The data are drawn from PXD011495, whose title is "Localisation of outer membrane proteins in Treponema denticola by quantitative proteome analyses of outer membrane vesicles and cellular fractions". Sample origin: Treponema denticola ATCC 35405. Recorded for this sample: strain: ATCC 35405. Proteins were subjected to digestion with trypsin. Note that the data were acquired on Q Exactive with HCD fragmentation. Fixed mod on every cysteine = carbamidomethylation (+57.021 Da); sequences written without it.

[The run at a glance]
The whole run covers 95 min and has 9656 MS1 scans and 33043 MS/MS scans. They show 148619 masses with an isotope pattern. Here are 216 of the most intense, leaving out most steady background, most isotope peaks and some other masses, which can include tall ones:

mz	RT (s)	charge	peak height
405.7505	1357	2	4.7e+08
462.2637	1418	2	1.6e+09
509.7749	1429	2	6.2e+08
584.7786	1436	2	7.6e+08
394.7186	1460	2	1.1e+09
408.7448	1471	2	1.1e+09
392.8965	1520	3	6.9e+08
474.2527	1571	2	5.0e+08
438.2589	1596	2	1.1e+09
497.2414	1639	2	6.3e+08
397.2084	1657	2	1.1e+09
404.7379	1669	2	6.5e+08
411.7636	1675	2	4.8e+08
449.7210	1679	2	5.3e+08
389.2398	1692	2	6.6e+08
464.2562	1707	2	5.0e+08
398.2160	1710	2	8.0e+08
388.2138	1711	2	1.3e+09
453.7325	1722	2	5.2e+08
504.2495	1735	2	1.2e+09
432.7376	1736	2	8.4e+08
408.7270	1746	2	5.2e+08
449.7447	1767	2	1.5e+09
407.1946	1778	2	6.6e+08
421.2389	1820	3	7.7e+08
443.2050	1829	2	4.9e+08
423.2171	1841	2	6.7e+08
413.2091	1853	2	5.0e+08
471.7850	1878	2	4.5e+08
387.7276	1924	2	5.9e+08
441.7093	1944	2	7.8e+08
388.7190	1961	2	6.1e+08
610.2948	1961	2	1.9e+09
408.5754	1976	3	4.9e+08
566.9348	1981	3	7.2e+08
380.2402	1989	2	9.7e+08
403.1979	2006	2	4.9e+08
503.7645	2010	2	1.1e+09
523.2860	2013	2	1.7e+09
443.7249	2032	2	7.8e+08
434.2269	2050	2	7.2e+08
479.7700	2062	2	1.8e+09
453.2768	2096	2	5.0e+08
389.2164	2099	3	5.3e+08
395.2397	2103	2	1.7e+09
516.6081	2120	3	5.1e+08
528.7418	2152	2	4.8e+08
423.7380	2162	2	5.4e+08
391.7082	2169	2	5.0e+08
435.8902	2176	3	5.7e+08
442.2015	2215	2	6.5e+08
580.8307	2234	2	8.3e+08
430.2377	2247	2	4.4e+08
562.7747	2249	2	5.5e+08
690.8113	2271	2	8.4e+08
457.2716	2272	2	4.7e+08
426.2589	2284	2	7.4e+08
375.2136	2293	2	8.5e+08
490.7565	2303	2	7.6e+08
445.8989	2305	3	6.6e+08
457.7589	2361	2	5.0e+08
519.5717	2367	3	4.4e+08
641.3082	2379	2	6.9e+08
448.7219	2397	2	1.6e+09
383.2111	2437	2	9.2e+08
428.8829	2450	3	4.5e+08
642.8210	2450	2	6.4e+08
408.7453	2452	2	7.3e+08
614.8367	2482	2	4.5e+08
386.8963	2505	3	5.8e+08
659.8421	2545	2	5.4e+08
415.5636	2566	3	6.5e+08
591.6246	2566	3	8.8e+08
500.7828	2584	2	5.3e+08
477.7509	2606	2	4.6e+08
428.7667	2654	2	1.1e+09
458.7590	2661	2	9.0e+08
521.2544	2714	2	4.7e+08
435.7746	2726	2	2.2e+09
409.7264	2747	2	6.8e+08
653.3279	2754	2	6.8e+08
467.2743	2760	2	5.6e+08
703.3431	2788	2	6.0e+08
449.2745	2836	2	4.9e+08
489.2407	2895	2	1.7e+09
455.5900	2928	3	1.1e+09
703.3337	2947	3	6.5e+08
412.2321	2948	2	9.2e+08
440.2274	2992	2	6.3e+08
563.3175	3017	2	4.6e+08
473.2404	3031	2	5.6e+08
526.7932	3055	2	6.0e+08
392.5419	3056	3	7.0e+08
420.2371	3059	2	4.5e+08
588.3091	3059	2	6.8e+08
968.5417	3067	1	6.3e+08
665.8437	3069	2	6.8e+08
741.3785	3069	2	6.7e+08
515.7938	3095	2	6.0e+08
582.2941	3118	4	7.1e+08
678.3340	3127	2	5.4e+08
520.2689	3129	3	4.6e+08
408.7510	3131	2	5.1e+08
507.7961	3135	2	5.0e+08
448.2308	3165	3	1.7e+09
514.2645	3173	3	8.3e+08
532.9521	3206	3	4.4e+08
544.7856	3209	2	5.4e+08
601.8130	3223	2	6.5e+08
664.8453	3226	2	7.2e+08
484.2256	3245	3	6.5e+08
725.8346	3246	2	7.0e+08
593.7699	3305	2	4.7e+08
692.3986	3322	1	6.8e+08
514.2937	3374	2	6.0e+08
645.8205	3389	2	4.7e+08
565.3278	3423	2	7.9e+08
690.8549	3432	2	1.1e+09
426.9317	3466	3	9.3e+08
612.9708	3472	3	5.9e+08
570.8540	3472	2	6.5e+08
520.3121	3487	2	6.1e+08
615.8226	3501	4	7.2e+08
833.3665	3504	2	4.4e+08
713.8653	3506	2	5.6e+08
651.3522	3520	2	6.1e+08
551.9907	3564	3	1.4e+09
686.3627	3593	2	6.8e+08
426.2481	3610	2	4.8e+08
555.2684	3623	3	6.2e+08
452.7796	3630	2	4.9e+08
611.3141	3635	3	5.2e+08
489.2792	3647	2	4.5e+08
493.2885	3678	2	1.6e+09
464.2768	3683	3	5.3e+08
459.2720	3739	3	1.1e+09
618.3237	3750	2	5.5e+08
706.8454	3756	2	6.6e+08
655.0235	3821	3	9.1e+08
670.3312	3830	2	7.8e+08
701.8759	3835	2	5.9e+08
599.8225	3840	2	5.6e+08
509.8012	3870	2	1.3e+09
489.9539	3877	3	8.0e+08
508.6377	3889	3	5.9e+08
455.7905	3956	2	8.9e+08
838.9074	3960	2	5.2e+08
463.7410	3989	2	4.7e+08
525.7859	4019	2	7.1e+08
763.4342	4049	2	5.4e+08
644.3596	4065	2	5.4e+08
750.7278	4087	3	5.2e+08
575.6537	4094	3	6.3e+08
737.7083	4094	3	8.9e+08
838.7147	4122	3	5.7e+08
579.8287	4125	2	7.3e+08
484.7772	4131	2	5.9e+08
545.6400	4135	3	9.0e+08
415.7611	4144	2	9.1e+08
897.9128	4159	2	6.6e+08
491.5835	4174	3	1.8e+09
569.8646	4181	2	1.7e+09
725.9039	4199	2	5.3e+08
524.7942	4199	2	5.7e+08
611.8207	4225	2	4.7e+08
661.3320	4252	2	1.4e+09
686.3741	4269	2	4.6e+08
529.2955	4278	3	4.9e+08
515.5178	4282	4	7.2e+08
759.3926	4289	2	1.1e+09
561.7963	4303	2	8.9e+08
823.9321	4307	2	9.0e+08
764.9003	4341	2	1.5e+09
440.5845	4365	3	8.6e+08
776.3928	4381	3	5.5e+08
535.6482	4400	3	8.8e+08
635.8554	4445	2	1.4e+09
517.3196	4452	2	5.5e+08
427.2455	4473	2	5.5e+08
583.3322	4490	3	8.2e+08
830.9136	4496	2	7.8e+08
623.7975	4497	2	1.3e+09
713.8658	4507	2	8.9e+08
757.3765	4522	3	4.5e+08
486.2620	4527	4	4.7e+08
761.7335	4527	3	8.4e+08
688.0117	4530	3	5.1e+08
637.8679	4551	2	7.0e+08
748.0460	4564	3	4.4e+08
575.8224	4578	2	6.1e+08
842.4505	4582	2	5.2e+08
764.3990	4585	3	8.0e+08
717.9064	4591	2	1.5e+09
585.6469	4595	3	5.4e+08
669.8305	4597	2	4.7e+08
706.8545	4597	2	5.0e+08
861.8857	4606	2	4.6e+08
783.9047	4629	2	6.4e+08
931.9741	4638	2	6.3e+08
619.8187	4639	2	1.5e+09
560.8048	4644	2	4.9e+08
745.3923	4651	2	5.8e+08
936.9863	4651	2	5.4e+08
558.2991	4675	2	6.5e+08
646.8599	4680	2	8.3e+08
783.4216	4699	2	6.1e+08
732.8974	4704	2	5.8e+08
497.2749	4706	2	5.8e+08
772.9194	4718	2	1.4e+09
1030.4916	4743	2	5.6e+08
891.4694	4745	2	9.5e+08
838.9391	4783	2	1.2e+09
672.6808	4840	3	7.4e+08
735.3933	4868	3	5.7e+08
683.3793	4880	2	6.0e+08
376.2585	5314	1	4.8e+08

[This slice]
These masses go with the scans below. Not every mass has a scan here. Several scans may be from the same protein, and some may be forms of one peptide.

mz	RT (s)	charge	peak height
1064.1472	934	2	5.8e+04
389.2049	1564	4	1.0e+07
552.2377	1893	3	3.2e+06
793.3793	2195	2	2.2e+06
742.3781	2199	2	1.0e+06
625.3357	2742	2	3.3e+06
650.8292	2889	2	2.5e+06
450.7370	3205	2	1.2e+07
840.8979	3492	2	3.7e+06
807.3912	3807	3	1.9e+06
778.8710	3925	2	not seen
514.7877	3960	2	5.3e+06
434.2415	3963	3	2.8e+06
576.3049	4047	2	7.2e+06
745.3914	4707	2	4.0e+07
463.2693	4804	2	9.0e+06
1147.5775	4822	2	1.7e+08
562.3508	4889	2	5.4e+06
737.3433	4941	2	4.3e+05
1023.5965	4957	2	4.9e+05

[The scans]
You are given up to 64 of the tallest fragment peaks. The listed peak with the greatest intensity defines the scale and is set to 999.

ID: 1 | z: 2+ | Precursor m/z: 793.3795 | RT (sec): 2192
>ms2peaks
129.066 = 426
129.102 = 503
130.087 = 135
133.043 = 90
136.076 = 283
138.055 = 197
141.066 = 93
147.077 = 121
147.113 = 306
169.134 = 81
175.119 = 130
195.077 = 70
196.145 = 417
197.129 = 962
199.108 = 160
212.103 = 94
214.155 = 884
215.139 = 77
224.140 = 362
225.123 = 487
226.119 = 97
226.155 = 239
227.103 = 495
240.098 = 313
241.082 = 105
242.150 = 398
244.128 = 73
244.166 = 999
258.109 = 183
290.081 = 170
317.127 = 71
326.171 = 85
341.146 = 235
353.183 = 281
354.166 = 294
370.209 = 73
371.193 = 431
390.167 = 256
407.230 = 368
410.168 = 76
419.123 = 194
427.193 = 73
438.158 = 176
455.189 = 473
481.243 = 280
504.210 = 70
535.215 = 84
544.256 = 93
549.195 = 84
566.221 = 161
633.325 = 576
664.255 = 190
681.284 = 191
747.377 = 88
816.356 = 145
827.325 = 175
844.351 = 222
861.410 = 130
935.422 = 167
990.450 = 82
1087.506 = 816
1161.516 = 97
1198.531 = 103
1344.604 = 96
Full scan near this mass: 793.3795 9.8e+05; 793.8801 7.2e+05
Peak labels: 147.113 [y(1) +K]; 244.166 [y(2) +P]; 407.230 [y(3) +Y]; 633.325 [y(5) +PE]; 861.410 [y(7) +NN]; 990.450 [y(8) +E]; 1087.506 [y(9) +P]; 544.256 [y(9)^2]; 1344.604 [y(11) +EQ]; 242.150 [b(2) +QL]; 371.193 [b(3) +E]; 129.102 [y(1)-18]; 130.087 [y(1)-17]; 226.155 [y(2)-18]; 1198.531 [y(10)-17]; 224.140 [b(2)-18]; 225.123 [b(2)-17]; 353.183 [b(3)-18]; 354.166 [b(3)-17]; 481.243 [b(4)-18]; 935.422 [b(8)-18]; 1161.516 [b(10)-18]; 214.155 [a(2)]; 199.108 [int(PE-28)]; 212.103 [int(NP)]; 226.119 [int(QP)]; 227.103 [int(PE)]; 240.098 [int(EQ-18)]; 258.109 [int(EQ)]; 341.146 [int(PEN)]; 390.167 [int(PEY)]; 455.189 [int(PENN)]; 504.210 [int(NPEY)]; 681.284 [int(PENNPE)]; 136.076 [imm(Y)]
Plausible peptides:
1. QLEQPENNPEYPK 0.99
From: Type I restriction enzyme endonuclease subunit (hsdR-1, Q73QS7)

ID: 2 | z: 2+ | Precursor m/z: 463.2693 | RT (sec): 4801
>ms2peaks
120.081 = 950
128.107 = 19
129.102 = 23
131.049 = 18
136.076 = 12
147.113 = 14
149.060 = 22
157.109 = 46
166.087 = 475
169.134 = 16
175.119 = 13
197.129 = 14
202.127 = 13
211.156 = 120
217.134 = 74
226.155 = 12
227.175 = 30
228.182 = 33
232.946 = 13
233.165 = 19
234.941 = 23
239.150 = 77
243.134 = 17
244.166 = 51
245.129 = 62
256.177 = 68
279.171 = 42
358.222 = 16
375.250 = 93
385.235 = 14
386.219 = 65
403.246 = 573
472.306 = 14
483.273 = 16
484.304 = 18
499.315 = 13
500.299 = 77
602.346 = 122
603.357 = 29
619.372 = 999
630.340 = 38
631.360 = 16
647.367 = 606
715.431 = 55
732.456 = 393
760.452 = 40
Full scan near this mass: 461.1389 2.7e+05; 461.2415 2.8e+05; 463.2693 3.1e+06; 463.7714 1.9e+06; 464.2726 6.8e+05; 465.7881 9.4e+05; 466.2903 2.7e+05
Peak labels: 166.087 [y(1) +F]; 279.171 [y(2) +I]; 256.177 [b(2) +RV]; 403.246 [b(3) +F]; 500.299 [b(4) +P]; 647.367 [b(5) +F]; 760.452 [b(6) +I]; 239.150 [b(2)-17]; 385.235 [b(3)-18]; 386.219 [b(3)-17]; 483.273 [b(4)-17]; 630.340 [b(5)-17]; 228.182 [a(2)]; 375.250 [a(3)]; 472.306 [a(4)]; 619.372 [a(5)]; 732.456 [a(6)]; 217.134 [int(FP-28)]; 245.129 [int(FP)]; 120.081 [imm(F)]
Plausible peptides:
1. RVFPFIF 0.99
From: 3-oxo-5-alpha-steroid 4-dehydrogenase 1 (TDE_2697, Q73J79)

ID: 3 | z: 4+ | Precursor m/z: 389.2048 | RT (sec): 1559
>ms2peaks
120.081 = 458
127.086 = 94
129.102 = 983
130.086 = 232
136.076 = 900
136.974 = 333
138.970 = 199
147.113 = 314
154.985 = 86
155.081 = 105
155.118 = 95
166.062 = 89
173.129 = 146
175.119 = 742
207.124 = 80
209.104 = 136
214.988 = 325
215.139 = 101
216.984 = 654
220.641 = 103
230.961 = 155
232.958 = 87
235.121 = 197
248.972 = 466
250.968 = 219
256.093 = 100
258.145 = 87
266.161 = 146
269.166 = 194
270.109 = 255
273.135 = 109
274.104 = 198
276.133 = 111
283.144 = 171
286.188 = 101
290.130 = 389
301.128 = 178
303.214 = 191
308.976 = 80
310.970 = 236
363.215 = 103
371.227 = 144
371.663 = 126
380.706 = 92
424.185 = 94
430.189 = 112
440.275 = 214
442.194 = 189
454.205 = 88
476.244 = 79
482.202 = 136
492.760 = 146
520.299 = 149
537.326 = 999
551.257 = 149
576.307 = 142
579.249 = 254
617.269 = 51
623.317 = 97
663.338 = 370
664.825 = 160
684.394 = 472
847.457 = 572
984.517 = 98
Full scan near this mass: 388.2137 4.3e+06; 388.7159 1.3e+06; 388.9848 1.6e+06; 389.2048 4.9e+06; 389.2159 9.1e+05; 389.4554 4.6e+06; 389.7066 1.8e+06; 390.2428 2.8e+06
Peak labels: 175.119 [y(1) +R]; 303.214 [y(2) +K]; 440.275 [y(3) +H]; 220.641 [y(3)^2]; 537.326 [y(4) +P]; 269.166 [y(4)^2]; 684.394 [y(5) +F]; 847.457 [y(6) +Y]; 984.517 [y(7) +H]; 492.760 [y(7)^2]; 664.825 [y(11)^2]; 286.188 [y(2)-17]; 520.299 [y(4)-17]; 256.093 [int(GDT-18)]; 270.109 [int(PGD)]; 274.104 [int(GDT)]; 363.215 [int(PHK)]; 442.194 [int(PGDTA)]; 579.249 [int(PGDTAH)]; 120.081 [imm(F)]; 136.076 [imm(Y)]
Plausible peptides:
1. KPGDTAHYFPHKR 0.99
From: 3-oxo-5-alpha-steroid 4-dehydrogenase 1 (TDE_2697, Q73J79)

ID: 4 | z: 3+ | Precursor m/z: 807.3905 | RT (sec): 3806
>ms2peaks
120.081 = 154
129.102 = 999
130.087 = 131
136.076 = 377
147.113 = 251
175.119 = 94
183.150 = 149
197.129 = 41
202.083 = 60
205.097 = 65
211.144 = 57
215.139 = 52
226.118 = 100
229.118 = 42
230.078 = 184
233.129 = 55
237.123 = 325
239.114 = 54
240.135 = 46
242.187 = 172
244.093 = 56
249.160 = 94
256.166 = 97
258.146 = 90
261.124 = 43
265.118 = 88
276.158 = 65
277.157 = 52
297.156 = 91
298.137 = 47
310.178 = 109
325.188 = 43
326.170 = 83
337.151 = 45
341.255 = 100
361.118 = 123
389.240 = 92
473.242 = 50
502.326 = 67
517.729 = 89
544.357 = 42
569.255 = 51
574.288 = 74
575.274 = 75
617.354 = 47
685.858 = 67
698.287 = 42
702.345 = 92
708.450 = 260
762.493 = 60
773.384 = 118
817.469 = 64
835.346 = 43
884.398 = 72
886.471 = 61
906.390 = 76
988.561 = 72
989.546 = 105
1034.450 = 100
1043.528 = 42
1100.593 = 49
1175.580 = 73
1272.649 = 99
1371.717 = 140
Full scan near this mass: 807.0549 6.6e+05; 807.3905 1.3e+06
Peak labels: 147.113 [y(1) +K]; 276.158 [y(2) +E]; 389.240 [y(3) +L]; 502.326 [y(4) +I]; 617.354 [y(5) +D]; 817.469 [y(7) +SL]; 1175.580 [y(10) +DQD]; 230.078 [b(2) +ND]; 361.118 [b(3) +M]; 698.287 [b(6) +VHT]; 835.346 [b(7) +H]; 906.390 [b(8) +A]; 1034.450 [b(9) +Q]; 517.729 [b(9)^2]; 129.102 [y(1)-18]; 130.087 [y(1)-17]; 258.146 [y(2)-18]; 1043.528 [y(9)-17]; 202.083 [a(2)]; 297.156 [int(AQP)]; 326.170 [int(PLD)]; 569.255 [int(PLDQD)]
Plausible peptides:
1. NDMVHTHAQPLDQDSLDILEK with an M+1 precursor 0.99
From: Type I restriction enzyme endonuclease subunit (hsdR-1, Q73QS7)

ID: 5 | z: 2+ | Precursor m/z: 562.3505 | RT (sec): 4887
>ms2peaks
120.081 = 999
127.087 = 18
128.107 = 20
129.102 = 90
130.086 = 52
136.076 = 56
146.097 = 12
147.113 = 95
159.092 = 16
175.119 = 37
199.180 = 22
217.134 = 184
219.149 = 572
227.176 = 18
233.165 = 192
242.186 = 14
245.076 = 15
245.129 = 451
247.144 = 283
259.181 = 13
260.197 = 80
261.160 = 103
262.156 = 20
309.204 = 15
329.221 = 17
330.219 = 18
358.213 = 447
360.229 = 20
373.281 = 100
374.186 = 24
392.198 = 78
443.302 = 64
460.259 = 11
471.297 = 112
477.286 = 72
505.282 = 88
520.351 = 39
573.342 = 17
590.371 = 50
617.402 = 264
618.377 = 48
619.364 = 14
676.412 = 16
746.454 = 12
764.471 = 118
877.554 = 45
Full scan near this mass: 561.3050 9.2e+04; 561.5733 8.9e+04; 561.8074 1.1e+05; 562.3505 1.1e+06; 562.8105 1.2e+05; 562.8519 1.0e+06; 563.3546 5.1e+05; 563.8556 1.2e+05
Peak labels: 147.113 [y(1) +K]; 260.197 [y(2) +L]; 373.281 [y(3) +L]; 520.351 [y(4) +F]; 617.402 [y(5) +P]; 309.204 [y(5)^2]; 764.471 [y(6) +F]; 877.554 [y(7) +I]; 247.144 [b(2) +VF]; 360.229 [b(3) +I]; 129.102 [y(1)-18]; 130.086 [y(1)-17]; 242.186 [y(2)-18]; 219.149 [a(2)]; 199.180 [int(LL-28)]; 217.134 [int(FP-28)]; 227.176 [int(LL)]; 233.165 [int(FI-28)]; 245.129 [int(FP)]; 261.160 [int(FI)]; 358.213 [int(IFP)]; 392.198 [int(FPF)]; 471.297 [int(PFLL)]; 505.282 [int(FIFP)]; 120.081 [imm(F)]
Plausible peptides:
1. VFIFPFLLK 0.99
From: 3-oxo-5-alpha-steroid 4-dehydrogenase 1 (TDE_2697, Q73J79)

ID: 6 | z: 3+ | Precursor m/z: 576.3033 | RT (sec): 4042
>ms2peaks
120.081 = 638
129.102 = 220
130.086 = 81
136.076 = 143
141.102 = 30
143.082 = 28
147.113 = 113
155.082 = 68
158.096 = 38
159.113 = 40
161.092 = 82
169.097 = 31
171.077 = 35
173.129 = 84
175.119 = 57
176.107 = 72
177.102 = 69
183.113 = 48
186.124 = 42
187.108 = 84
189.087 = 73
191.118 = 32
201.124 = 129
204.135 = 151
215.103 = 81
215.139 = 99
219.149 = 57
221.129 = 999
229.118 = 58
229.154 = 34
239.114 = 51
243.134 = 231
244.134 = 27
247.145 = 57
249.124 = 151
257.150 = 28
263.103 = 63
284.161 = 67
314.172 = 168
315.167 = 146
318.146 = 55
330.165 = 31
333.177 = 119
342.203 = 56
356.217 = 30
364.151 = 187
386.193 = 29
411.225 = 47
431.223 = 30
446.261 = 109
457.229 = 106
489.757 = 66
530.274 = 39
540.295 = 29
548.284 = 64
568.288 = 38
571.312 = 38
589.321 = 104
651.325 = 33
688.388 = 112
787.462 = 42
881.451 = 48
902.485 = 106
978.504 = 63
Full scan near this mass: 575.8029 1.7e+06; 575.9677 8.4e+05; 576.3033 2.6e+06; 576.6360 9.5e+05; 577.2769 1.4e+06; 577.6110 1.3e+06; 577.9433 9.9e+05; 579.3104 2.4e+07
Peak labels: 147.113 [y(1) +K]; 411.225 [y(3) +TY]; 548.284 [y(4) +H]; 881.451 [y(7) +GYI]; 978.504 [y(8) +P]; 489.757 [y(8)^2]; 189.087 [b(2) +TS]; 129.102 [y(1)-18]; 130.086 [y(1)-17]; 530.274 [y(4)-18]; 171.077 [b(2)-18]; 284.161 [b(3)-18]; 161.092 [a(2)]; 318.146 [int(PGY)]; 330.165 [int(SLE)]; 342.203 [int(LEV)]; 568.288 [int(PGYIH)]; 120.081 [imm(F)]; 136.076 [imm(Y)]
Plausible peptides:
1. TSLEVFAPGYIHTYK with an M+1 precursor 0.95
From: Type I restriction enzyme endonuclease subunit (hsdR-1, Q73QS7)

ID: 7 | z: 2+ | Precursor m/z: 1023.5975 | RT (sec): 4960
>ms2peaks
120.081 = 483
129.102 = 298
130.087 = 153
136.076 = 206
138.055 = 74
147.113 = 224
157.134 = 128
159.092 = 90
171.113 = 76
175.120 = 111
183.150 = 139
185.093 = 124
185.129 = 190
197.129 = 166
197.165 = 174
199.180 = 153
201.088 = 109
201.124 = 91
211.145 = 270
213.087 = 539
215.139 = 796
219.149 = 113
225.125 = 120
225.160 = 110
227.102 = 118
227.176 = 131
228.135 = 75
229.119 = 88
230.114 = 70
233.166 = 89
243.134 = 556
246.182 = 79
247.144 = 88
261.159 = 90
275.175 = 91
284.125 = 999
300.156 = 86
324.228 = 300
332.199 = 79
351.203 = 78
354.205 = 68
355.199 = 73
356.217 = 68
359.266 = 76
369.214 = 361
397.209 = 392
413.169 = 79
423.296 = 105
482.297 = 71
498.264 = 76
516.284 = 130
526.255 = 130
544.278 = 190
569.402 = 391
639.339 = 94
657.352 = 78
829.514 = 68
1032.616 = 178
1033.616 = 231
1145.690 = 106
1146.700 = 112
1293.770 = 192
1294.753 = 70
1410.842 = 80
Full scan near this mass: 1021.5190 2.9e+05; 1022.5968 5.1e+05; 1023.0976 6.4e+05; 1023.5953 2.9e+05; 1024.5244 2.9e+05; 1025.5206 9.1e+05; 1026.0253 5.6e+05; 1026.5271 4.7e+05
Peak labels: 147.113 [y(1) +K]; 246.182 [y(2) +V]; 359.266 [y(3) +L]; 569.402 [y(5) +PL]; 1032.616 [y(10)]; 1145.690 [y(11) +I]; 243.134 [b(2) +EI]; 356.217 [b(3) +L]; 639.339 [b(6) +PDA]; 129.102 [y(1)-18]; 130.087 [y(1)-17]; 225.125 [b(2)-18]; 215.139 [a(2)]; 284.125 [int(PDA)]; 300.156 [int(DAI)]; 324.228 [int(ILP)]; 332.199 [int(AIF)]; 369.214 [int(GTPL)]; 397.209 [int(LPDA)]; 423.296 [int(PLLV)]; 544.278 [int(PDAIF)]; 120.081 [imm(F)]; 1033.616 [y(10) isotope]; 1146.700 [y(11) isotope]
Plausible peptides:
1. EILPDAIFIGFTGTPLLVK with an M+2 precursor 0.99
From: Type I restriction enzyme endonuclease subunit (hsdR-1, Q73QS7)

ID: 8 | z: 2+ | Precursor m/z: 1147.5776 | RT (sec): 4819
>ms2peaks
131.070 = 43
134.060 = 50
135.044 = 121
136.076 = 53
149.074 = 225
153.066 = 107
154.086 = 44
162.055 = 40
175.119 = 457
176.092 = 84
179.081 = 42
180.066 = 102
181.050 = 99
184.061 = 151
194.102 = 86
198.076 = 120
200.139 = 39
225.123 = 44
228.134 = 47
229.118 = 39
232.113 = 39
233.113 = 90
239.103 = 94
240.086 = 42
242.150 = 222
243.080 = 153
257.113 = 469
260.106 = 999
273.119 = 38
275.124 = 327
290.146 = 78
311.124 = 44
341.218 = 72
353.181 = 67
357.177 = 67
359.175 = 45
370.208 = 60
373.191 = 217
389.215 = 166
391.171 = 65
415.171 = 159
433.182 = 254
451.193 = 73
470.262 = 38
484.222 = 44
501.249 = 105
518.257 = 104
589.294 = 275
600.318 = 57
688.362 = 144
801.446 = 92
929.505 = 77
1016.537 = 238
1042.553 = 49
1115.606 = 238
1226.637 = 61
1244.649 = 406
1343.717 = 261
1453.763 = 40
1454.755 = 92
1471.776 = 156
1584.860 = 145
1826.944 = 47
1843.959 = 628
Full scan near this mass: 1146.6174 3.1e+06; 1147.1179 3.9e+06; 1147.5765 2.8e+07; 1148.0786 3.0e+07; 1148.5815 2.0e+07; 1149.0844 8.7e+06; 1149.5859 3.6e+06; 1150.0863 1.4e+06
Peak labels: nothing assigned
Plausible peptides: unknown

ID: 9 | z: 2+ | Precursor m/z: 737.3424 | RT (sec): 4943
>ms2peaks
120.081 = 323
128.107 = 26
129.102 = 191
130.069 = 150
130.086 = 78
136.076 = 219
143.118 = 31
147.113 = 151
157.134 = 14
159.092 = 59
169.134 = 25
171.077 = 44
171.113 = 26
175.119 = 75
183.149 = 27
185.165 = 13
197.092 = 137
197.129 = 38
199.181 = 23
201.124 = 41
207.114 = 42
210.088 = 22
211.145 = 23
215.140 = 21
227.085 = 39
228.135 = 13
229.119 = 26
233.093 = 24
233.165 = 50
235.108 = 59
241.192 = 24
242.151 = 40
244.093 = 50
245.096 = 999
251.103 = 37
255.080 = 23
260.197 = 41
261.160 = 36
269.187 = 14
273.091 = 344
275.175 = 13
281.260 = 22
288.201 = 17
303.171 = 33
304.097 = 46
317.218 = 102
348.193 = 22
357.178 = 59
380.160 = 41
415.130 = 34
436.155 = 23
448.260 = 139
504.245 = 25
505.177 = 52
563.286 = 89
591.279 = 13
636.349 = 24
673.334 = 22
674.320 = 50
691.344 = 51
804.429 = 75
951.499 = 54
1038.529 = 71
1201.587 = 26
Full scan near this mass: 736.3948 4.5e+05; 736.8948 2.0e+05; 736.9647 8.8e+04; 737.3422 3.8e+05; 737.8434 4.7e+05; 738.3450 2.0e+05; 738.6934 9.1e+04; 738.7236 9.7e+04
Peak labels: 147.113 [y(1) +K]; 260.197 [y(2) +L]; 317.218 [y(3) +G]; 448.260 [y(4) +M]; 563.286 [y(5) +D]; 691.344 [y(6) +Q]; 804.429 [y(7) +L]; 951.499 [y(8) +F]; 1038.529 [y(9) +S]; 1201.587 [y(10) +Y]; 273.091 [b(2) +[Delta:H(2)C(2)]-DM]; 436.155 [b(3) +Y]; 129.102 [y(1)-18]; 130.086 [y(1)-17]; 673.334 [y(6)-18]; 674.320 [y(6)-17]; 255.080 [b(2)-18]; 505.177 [b(4)-18]; 245.096 [a(2)]; 143.118 [int(GL-28)]; 171.113 [int(GL)]; 207.114 [int(SF-28)]; 233.093 [int(YS-18)]; 233.165 [int(FL-28)]; 235.108 [int(SF)]; 242.151 [int(LQ)]; 244.093 [int(QD)]; 251.103 [int(YS)]; 261.160 [int(FL)]; 304.097 [int(DMG)]; 348.193 [int(SFL)]; 357.178 [int(LQD)]; 504.245 [int(FLQD)]; 120.081 [imm(F)]; 136.076 [imm(Y)]
Plausible peptides:
1. [Delta:H(2)C(2)]-DMYSFLQDMGLK 0.80

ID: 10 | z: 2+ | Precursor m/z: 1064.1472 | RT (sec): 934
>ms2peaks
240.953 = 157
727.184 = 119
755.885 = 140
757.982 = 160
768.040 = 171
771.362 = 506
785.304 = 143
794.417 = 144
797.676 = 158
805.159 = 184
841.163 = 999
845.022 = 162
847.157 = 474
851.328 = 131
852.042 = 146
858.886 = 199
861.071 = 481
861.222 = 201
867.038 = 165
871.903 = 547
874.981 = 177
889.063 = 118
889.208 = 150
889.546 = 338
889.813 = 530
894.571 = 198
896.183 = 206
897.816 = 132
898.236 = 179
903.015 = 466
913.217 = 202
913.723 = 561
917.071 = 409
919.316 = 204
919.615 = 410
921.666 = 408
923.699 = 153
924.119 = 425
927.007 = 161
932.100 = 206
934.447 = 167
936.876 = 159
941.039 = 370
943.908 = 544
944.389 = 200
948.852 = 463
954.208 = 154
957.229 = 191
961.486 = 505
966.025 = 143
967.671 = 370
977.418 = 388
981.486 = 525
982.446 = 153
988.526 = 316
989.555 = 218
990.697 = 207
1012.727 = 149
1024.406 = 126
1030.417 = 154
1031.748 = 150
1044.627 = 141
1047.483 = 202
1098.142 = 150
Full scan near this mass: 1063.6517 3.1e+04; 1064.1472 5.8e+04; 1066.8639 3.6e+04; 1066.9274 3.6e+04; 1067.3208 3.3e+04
Peak labels: nothing assigned
Plausible peptides: no peptide assigned

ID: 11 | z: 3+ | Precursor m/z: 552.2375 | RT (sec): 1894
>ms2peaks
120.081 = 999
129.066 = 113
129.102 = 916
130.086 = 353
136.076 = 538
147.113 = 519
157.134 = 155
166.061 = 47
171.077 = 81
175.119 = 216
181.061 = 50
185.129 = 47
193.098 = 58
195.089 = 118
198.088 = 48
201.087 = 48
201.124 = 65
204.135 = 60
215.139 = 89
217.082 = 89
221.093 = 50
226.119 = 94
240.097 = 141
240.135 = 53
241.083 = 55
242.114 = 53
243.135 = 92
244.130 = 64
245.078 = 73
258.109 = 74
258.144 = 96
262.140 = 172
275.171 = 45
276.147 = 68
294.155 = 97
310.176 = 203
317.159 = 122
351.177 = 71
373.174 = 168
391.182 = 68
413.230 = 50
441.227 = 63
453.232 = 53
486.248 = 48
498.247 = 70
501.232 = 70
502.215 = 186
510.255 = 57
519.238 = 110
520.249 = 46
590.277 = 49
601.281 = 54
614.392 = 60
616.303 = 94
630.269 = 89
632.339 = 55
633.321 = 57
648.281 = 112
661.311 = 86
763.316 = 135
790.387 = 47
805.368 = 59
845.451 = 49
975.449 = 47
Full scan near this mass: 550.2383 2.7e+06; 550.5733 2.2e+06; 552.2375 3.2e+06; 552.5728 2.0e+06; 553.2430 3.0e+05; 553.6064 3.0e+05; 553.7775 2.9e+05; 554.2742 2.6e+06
Peak labels: 147.113 [y(1) +K]; 262.140 [y(2) +D]; 391.182 [y(3) +E]; 519.238 [y(4) +Q]; 648.281 [y(5) +E]; 763.316 [y(6) +D]; 441.227 [b(4)]; 498.247 [b(5) +G]; 661.311 [b(6) +Y]; 805.368 [b(8) +SG]; 129.102 [y(1)-18]; 130.086 [y(1)-17]; 244.130 [y(2)-18]; 373.174 [y(3)-18]; 501.232 [y(4)-18]; 502.215 [y(4)-17]; 630.269 [y(5)-18]; 413.230 [a(4)]; 193.098 [int(GY-28)]; 195.089 [int(HG)]; 217.082 [int(DE-28)]; 221.093 [int(GY)]; 240.097 [int(EQ-18)]; 245.078 [int(DE)]; 258.109 [int(EQ)]; 294.155 [int(GVH)]; 351.177 [int(GVHG)]; 120.081 [imm(F)]; 136.076 [imm(Y)]
Plausible peptides:
1. FGVHGYSGSDEQEDK 0.99
From: Type I restriction enzyme endonuclease subunit (hsdR-1, Q73QS7)

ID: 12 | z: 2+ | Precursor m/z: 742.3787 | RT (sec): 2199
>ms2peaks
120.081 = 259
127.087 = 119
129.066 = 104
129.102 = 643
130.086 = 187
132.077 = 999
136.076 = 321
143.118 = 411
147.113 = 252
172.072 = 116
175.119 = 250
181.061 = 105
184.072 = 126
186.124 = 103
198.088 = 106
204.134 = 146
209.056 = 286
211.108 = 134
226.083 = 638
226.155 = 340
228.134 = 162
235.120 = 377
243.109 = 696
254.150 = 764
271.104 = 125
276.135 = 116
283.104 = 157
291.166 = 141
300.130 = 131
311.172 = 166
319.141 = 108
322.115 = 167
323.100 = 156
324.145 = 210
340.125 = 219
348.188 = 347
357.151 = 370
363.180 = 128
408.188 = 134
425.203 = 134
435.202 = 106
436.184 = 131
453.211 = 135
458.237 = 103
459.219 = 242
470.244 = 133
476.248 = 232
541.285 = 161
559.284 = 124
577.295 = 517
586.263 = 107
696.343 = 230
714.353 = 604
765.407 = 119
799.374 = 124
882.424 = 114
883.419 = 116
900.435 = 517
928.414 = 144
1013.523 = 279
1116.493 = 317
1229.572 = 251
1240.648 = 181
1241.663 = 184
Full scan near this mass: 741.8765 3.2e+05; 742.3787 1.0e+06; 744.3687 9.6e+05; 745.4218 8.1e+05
Peak labels: 147.113 [y(1) +K]; 204.134 [y(2) +G]; 291.166 [y(3) +S]; 348.188 [y(4) +G]; 476.248 [y(5) +Q]; 577.295 [y(6) +T]; 714.353 [y(7) +H]; 900.435 [y(8) +W]; 1013.523 [y(9) +I]; 1240.648 [y(12) +GGI]; 243.109 [b(2) +NQ]; 300.130 [b(3) +G]; 357.151 [b(4) +G]; 129.102 [y(1)-18]; 130.086 [y(1)-17]; 186.124 [y(2)-18]; 458.237 [y(5)-18]; 459.219 [y(5)-17]; 559.284 [y(6)-18]; 696.343 [y(7)-18]; 882.424 [y(8)-18]; 226.083 [b(2)-17]; 283.104 [b(3)-17]; 340.125 [b(4)-17]; 453.211 [b(5)-17]; 228.134 [int(GGI)]; 324.145 [int(WH)]
Plausible peptides:
1. NQGGIIWHTQGSGK with an M+1 precursor 0.99
From: Type I restriction enzyme endonuclease subunit (hsdR-1, Q73QS7)

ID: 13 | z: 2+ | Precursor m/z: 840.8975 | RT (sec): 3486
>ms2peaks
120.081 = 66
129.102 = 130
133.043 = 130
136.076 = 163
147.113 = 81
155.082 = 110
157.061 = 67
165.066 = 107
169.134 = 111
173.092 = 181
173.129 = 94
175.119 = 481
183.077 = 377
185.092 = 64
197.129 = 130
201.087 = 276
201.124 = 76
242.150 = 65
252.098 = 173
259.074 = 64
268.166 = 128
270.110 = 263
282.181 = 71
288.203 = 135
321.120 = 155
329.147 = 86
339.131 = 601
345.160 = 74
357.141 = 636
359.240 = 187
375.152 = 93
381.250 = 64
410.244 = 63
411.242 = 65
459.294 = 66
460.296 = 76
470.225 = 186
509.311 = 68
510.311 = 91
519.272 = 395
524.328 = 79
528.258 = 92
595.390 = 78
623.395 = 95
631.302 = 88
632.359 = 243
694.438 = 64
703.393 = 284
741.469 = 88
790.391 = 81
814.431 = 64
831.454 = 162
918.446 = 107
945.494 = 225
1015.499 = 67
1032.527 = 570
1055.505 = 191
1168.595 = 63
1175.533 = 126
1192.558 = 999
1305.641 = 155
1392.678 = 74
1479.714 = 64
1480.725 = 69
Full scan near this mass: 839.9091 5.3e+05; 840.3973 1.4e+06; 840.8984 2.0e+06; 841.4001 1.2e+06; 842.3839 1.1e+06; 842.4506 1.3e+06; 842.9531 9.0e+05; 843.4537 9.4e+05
Peak labels: nothing assigned
Plausible peptides: no reliable match

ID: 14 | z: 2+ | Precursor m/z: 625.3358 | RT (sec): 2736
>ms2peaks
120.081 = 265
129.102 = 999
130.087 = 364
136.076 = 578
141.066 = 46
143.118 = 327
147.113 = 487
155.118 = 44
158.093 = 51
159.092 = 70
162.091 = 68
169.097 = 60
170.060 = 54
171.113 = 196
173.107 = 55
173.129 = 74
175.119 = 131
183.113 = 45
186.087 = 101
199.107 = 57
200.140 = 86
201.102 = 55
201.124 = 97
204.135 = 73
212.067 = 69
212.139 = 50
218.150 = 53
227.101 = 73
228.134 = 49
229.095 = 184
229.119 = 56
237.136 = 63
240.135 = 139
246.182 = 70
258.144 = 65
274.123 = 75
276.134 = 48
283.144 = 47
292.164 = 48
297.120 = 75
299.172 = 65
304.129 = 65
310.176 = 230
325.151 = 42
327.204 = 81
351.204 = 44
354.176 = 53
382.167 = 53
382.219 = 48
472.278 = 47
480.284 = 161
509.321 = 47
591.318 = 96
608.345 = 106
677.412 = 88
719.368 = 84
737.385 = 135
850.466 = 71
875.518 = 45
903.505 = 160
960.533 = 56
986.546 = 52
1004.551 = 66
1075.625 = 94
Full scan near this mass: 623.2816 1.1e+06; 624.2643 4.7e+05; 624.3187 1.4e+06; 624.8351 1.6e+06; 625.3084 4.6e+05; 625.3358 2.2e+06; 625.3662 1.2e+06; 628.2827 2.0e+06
Peak labels: 147.113 [y(1) +K]; 310.176 [y(2) +Y]; 480.284 [y(4) +GL]; 608.345 [y(5) +Q]; 737.385 [y(6) +E]; 850.466 [y(7) +L]; 171.113 [b(2) +VA]; 129.102 [y(1)-18]; 130.087 [y(1)-17]; 292.164 [y(2)-18]; 591.318 [y(5)-17]; 719.368 [y(6)-18]; 143.118 [a(2)]; 299.172 [int(QGL)]; 136.076 [imm(Y)]
Plausible peptides:
1. VANNLEQGLYK with an M+1 precursor 0.99
From: Type I restriction enzyme endonuclease subunit (hsdR-1, Q73QS7)

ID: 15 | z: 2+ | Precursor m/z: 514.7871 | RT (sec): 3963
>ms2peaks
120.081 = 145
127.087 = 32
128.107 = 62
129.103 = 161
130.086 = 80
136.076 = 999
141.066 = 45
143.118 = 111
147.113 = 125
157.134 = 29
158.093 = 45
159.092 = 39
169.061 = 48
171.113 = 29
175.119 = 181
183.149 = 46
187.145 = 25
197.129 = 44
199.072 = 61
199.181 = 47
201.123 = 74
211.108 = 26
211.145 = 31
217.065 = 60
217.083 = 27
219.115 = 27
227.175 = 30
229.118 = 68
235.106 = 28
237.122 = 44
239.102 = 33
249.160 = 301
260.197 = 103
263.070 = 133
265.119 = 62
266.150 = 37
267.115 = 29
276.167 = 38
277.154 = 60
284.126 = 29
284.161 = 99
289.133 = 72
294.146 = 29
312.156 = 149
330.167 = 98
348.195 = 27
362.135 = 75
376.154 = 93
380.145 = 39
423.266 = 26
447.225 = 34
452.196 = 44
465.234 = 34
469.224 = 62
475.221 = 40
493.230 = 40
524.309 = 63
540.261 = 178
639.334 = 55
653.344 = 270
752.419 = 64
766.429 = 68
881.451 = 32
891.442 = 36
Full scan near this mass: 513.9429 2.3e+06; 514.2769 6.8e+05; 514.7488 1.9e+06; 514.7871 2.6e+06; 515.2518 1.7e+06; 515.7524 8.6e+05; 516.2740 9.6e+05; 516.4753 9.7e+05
Peak labels: 147.113 [y(1) +K]; 260.197 [y(2) +I]; 423.266 [y(3) +Y]; 524.309 [y(4) +T]; 639.334 [y(5) +D]; 752.419 [y(6) +I]; 277.154 [b(2) +YL]; 129.103 [y(1)-18]; 130.086 [y(1)-17]; 249.160 [a(2)]; 312.156 [int(IDT-18)]; 330.167 [int(IDT)]; 362.135 [int(DTY-18)]; 380.145 [int(DTY)]; 493.230 [int(IDTY)]; 136.076 [imm(Y)]
Plausible peptides:
1. YLIDTYIK 0.99
From: Type I restriction enzyme endonuclease subunit (hsdR-1, Q73QS7)
Probably co-isolated: M[Oxidation]DILAYMR, 2+, precursor 514.75. Ions: 175.119 [y(1)]; 263.070 [b(2)]; 376.154 [b(3)]; 469.224 [y(3)]; 540.261 [y(4)]; 653.344 [y(5)]; 766.429 [y(6)]; 881.451 [y(7)]

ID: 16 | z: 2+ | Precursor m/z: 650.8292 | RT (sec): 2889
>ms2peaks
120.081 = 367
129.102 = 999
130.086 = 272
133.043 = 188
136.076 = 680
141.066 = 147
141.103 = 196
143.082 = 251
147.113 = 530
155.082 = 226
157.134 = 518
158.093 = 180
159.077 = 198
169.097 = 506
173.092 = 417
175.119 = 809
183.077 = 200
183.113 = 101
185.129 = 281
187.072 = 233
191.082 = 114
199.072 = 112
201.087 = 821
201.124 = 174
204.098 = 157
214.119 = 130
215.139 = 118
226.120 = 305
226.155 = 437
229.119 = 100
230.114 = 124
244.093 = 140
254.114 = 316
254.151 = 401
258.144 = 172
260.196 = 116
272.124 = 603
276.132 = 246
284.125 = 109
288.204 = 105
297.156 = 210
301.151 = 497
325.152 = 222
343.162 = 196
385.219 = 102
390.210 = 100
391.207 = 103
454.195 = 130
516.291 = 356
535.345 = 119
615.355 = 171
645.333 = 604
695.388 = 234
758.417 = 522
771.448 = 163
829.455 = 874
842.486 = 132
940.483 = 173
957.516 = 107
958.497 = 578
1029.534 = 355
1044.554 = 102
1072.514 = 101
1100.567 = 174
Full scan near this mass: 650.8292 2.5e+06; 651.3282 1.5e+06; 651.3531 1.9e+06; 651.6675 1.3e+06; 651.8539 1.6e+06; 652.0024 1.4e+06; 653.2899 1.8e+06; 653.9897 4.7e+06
Peak labels: 175.119 [y(1) +R]; 288.204 [y(2) +I]; 516.291 [y(4) +NN]; 645.333 [y(5) +E]; 758.417 [y(6) +I]; 829.455 [y(7) +A]; 958.497 [y(8) +E]; 1029.534 [y(9) +A]; 1100.567 [y(10) +A]; 201.087 [b(2) +EA]; 272.124 [b(3) +A]; 343.162 [b(4) +A]; 158.093 [y(1)-17]; 385.219 [y(3)-17]; 940.483 [y(8)-18]; 183.077 [b(2)-18]; 254.114 [b(3)-18]; 325.152 [b(4)-18]; 454.195 [b(5)-18]; 173.092 [a(2)]; 143.082 [int(AA)]; 157.134 [int(AI-28)]; 185.129 [int(AI)]; 214.119 [int(AAA)]; 244.093 [int(EN)]
Plausible peptides:
1. EAAAEAIENNIR 0.99
From: Type I restriction enzyme endonuclease subunit (hsdR-1, Q73QS7)

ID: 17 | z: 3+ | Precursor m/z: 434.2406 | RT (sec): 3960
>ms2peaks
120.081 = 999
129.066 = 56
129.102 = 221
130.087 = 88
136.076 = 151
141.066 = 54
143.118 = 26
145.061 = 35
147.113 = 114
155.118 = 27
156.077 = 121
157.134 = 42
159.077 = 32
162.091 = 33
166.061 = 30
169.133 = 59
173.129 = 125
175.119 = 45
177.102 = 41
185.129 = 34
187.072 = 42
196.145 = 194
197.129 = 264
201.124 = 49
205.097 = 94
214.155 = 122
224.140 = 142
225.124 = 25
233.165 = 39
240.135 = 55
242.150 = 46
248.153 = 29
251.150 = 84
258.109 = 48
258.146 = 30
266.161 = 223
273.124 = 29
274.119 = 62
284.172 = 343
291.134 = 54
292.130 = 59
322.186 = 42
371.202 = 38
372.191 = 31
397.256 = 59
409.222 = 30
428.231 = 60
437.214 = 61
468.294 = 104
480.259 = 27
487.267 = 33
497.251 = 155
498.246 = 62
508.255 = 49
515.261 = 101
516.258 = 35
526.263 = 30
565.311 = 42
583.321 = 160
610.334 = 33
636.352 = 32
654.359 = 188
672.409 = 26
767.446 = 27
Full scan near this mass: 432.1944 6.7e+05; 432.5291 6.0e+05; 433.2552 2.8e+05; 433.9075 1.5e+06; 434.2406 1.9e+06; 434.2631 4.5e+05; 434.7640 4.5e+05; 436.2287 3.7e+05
Peak labels: 147.113 [y(1) +K]; 284.172 [y(2) +H]; 397.256 [y(3) +I]; 468.294 [y(4) +A]; 583.321 [y(5) +D]; 654.359 [y(6) +A]; 767.446 [y(7) +L]; 242.150 [b(2) +QL]; 129.102 [y(1)-18]; 130.087 [y(1)-17]; 266.161 [y(2)-18]; 565.311 [y(5)-18]; 636.352 [y(6)-18]; 224.140 [b(2)-18]; 225.124 [b(2)-17]; 372.191 [b(3)-17]; 515.261 [b(5)-18]; 214.155 [a(2)]; 428.231 [precursor-17^3]; 145.061 [int(GS)]; 157.134 [int(LA-28)]; 159.077 [int(AD-28)]; 173.129 [int(SL-28)]; 177.102 [int(FG-28)]; 185.129 [int(LA)]; 187.072 [int(AD)]; 201.124 [int(SL)]; 205.097 [int(FG)]; 240.135 [int(GSL-18)]; 251.150 [int(IH)]; 258.109 [int(ADA)]; 258.146 [int(GSL)]; 274.119 [int(FGS-18)]; 292.130 [int(FGS)]; 322.186 [int(AIH)]; 437.214 [int(DAIH)]; 120.081 [imm(F)]
Plausible peptides:
1. QLFGSLADAIHK with an M+1 precursor 0.99
From: Type I restriction enzyme endonuclease subunit (hsdR-1, Q73QS7)

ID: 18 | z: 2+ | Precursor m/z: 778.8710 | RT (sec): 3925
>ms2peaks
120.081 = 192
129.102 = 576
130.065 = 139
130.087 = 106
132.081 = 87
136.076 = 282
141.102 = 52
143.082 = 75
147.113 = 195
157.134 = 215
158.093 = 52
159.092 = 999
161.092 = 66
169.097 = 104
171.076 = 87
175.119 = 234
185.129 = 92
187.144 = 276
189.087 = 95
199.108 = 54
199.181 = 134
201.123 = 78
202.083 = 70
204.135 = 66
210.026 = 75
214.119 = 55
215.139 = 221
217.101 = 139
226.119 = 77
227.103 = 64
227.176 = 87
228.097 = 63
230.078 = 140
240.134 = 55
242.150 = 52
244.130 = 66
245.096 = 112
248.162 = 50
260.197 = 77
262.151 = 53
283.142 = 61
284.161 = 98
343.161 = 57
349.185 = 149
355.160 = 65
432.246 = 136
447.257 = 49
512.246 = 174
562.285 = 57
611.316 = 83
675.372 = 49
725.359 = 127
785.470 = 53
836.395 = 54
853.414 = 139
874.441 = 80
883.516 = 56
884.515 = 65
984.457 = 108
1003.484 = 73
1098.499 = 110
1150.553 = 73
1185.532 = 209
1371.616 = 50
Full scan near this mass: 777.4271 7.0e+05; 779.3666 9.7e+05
Peak labels: 175.119 [y(1) +R]; 262.151 [y(2) +S]; 349.185 [y(3) +S]; 512.246 [y(4) +Y]; 611.316 [y(5) +V]; 725.359 [y(6) +N]; 853.414 [y(7) +Q]; 984.457 [y(8) +M]; 1098.499 [y(9) +N]; 1185.532 [y(10) +S]; 1371.616 [y(11) +W]; 185.129 [b(2) +AL]; 158.093 [y(1)-17]; 836.395 [y(7)-17]; 157.134 [a(2)]; 136.076 [imm(Y)]; 159.092 [imm(W)]
Plausible peptides:
1. ALWSNMQNVYSSR with an M+1 precursor 0.99
From: Type I restriction enzyme endonuclease subunit (hsdR-1, Q73QS7)

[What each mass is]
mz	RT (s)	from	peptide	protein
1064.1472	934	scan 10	no label	-
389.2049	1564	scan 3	KPGDTAHYFPHKR	3-oxo-5-alpha-steroid 4-dehydrogenase 1 (Q73J79)
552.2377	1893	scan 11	FGVHGYSGSDEQEDK	hsdR-1
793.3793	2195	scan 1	QLEQPENNPEYPK	hsdR-1
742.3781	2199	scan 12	NQGGIIWHTQGSGK with an M+1 precursor	hsdR-1
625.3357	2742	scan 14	VANNLEQGLYK with an M+1 precursor	hsdR-1
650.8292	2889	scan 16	EAAAEAIENNIR	hsdR-1
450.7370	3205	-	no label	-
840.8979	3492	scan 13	no label	-
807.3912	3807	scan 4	NDMVHTHAQPLDQDSLDILEK with an M+1 precursor	hsdR-1
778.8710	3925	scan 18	ALWSNMQNVYSSR with an M+1 precursor	hsdR-1
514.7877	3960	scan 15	YLIDTYIK	hsdR-1
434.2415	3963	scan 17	QLFGSLADAIHK with an M+1 precursor	hsdR-1
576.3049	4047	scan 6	TSLEVFAPGYIHTYK with an M+1 precursor	hsdR-1
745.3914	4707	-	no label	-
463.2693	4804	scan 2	RVFPFIF	3-oxo-5-alpha-steroid 4-dehydrogenase 1 (Q73J79)
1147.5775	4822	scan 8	no label	-
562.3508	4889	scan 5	VFIFPFLLK	3-oxo-5-alpha-steroid 4-dehydrogenase 1 (Q73J79)
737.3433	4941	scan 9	[Delta:H(2)C(2)]-DMYSFLQDMGLK (uncertain)	-
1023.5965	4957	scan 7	EILPDAIFIGFTGTPLLVK with an M+2 precursor	hsdR-1

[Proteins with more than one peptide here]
- Scans 1, 4, 6, 7, 11, 12, 14, 15, 16, 17 and 18: 11 peptides of Type I restriction enzyme endonuclease subunit (hsdR-1, Q73QS7). These scans cover residues 73-83, 213-233, 290-303, 376-390, 438-456, 460-474, 525-537, 702-713, 855-862, 894-905 and 953-965 of its 1039 residues.
- Scans 2, 3 and 5: 3 peptides of 3-oxo-5-alpha-steroid 4-dehydrogenase 1 (TDE_2697, Q73J79). These scans cover residues 92-100, 173-185 and 251-257 of its 257 residues.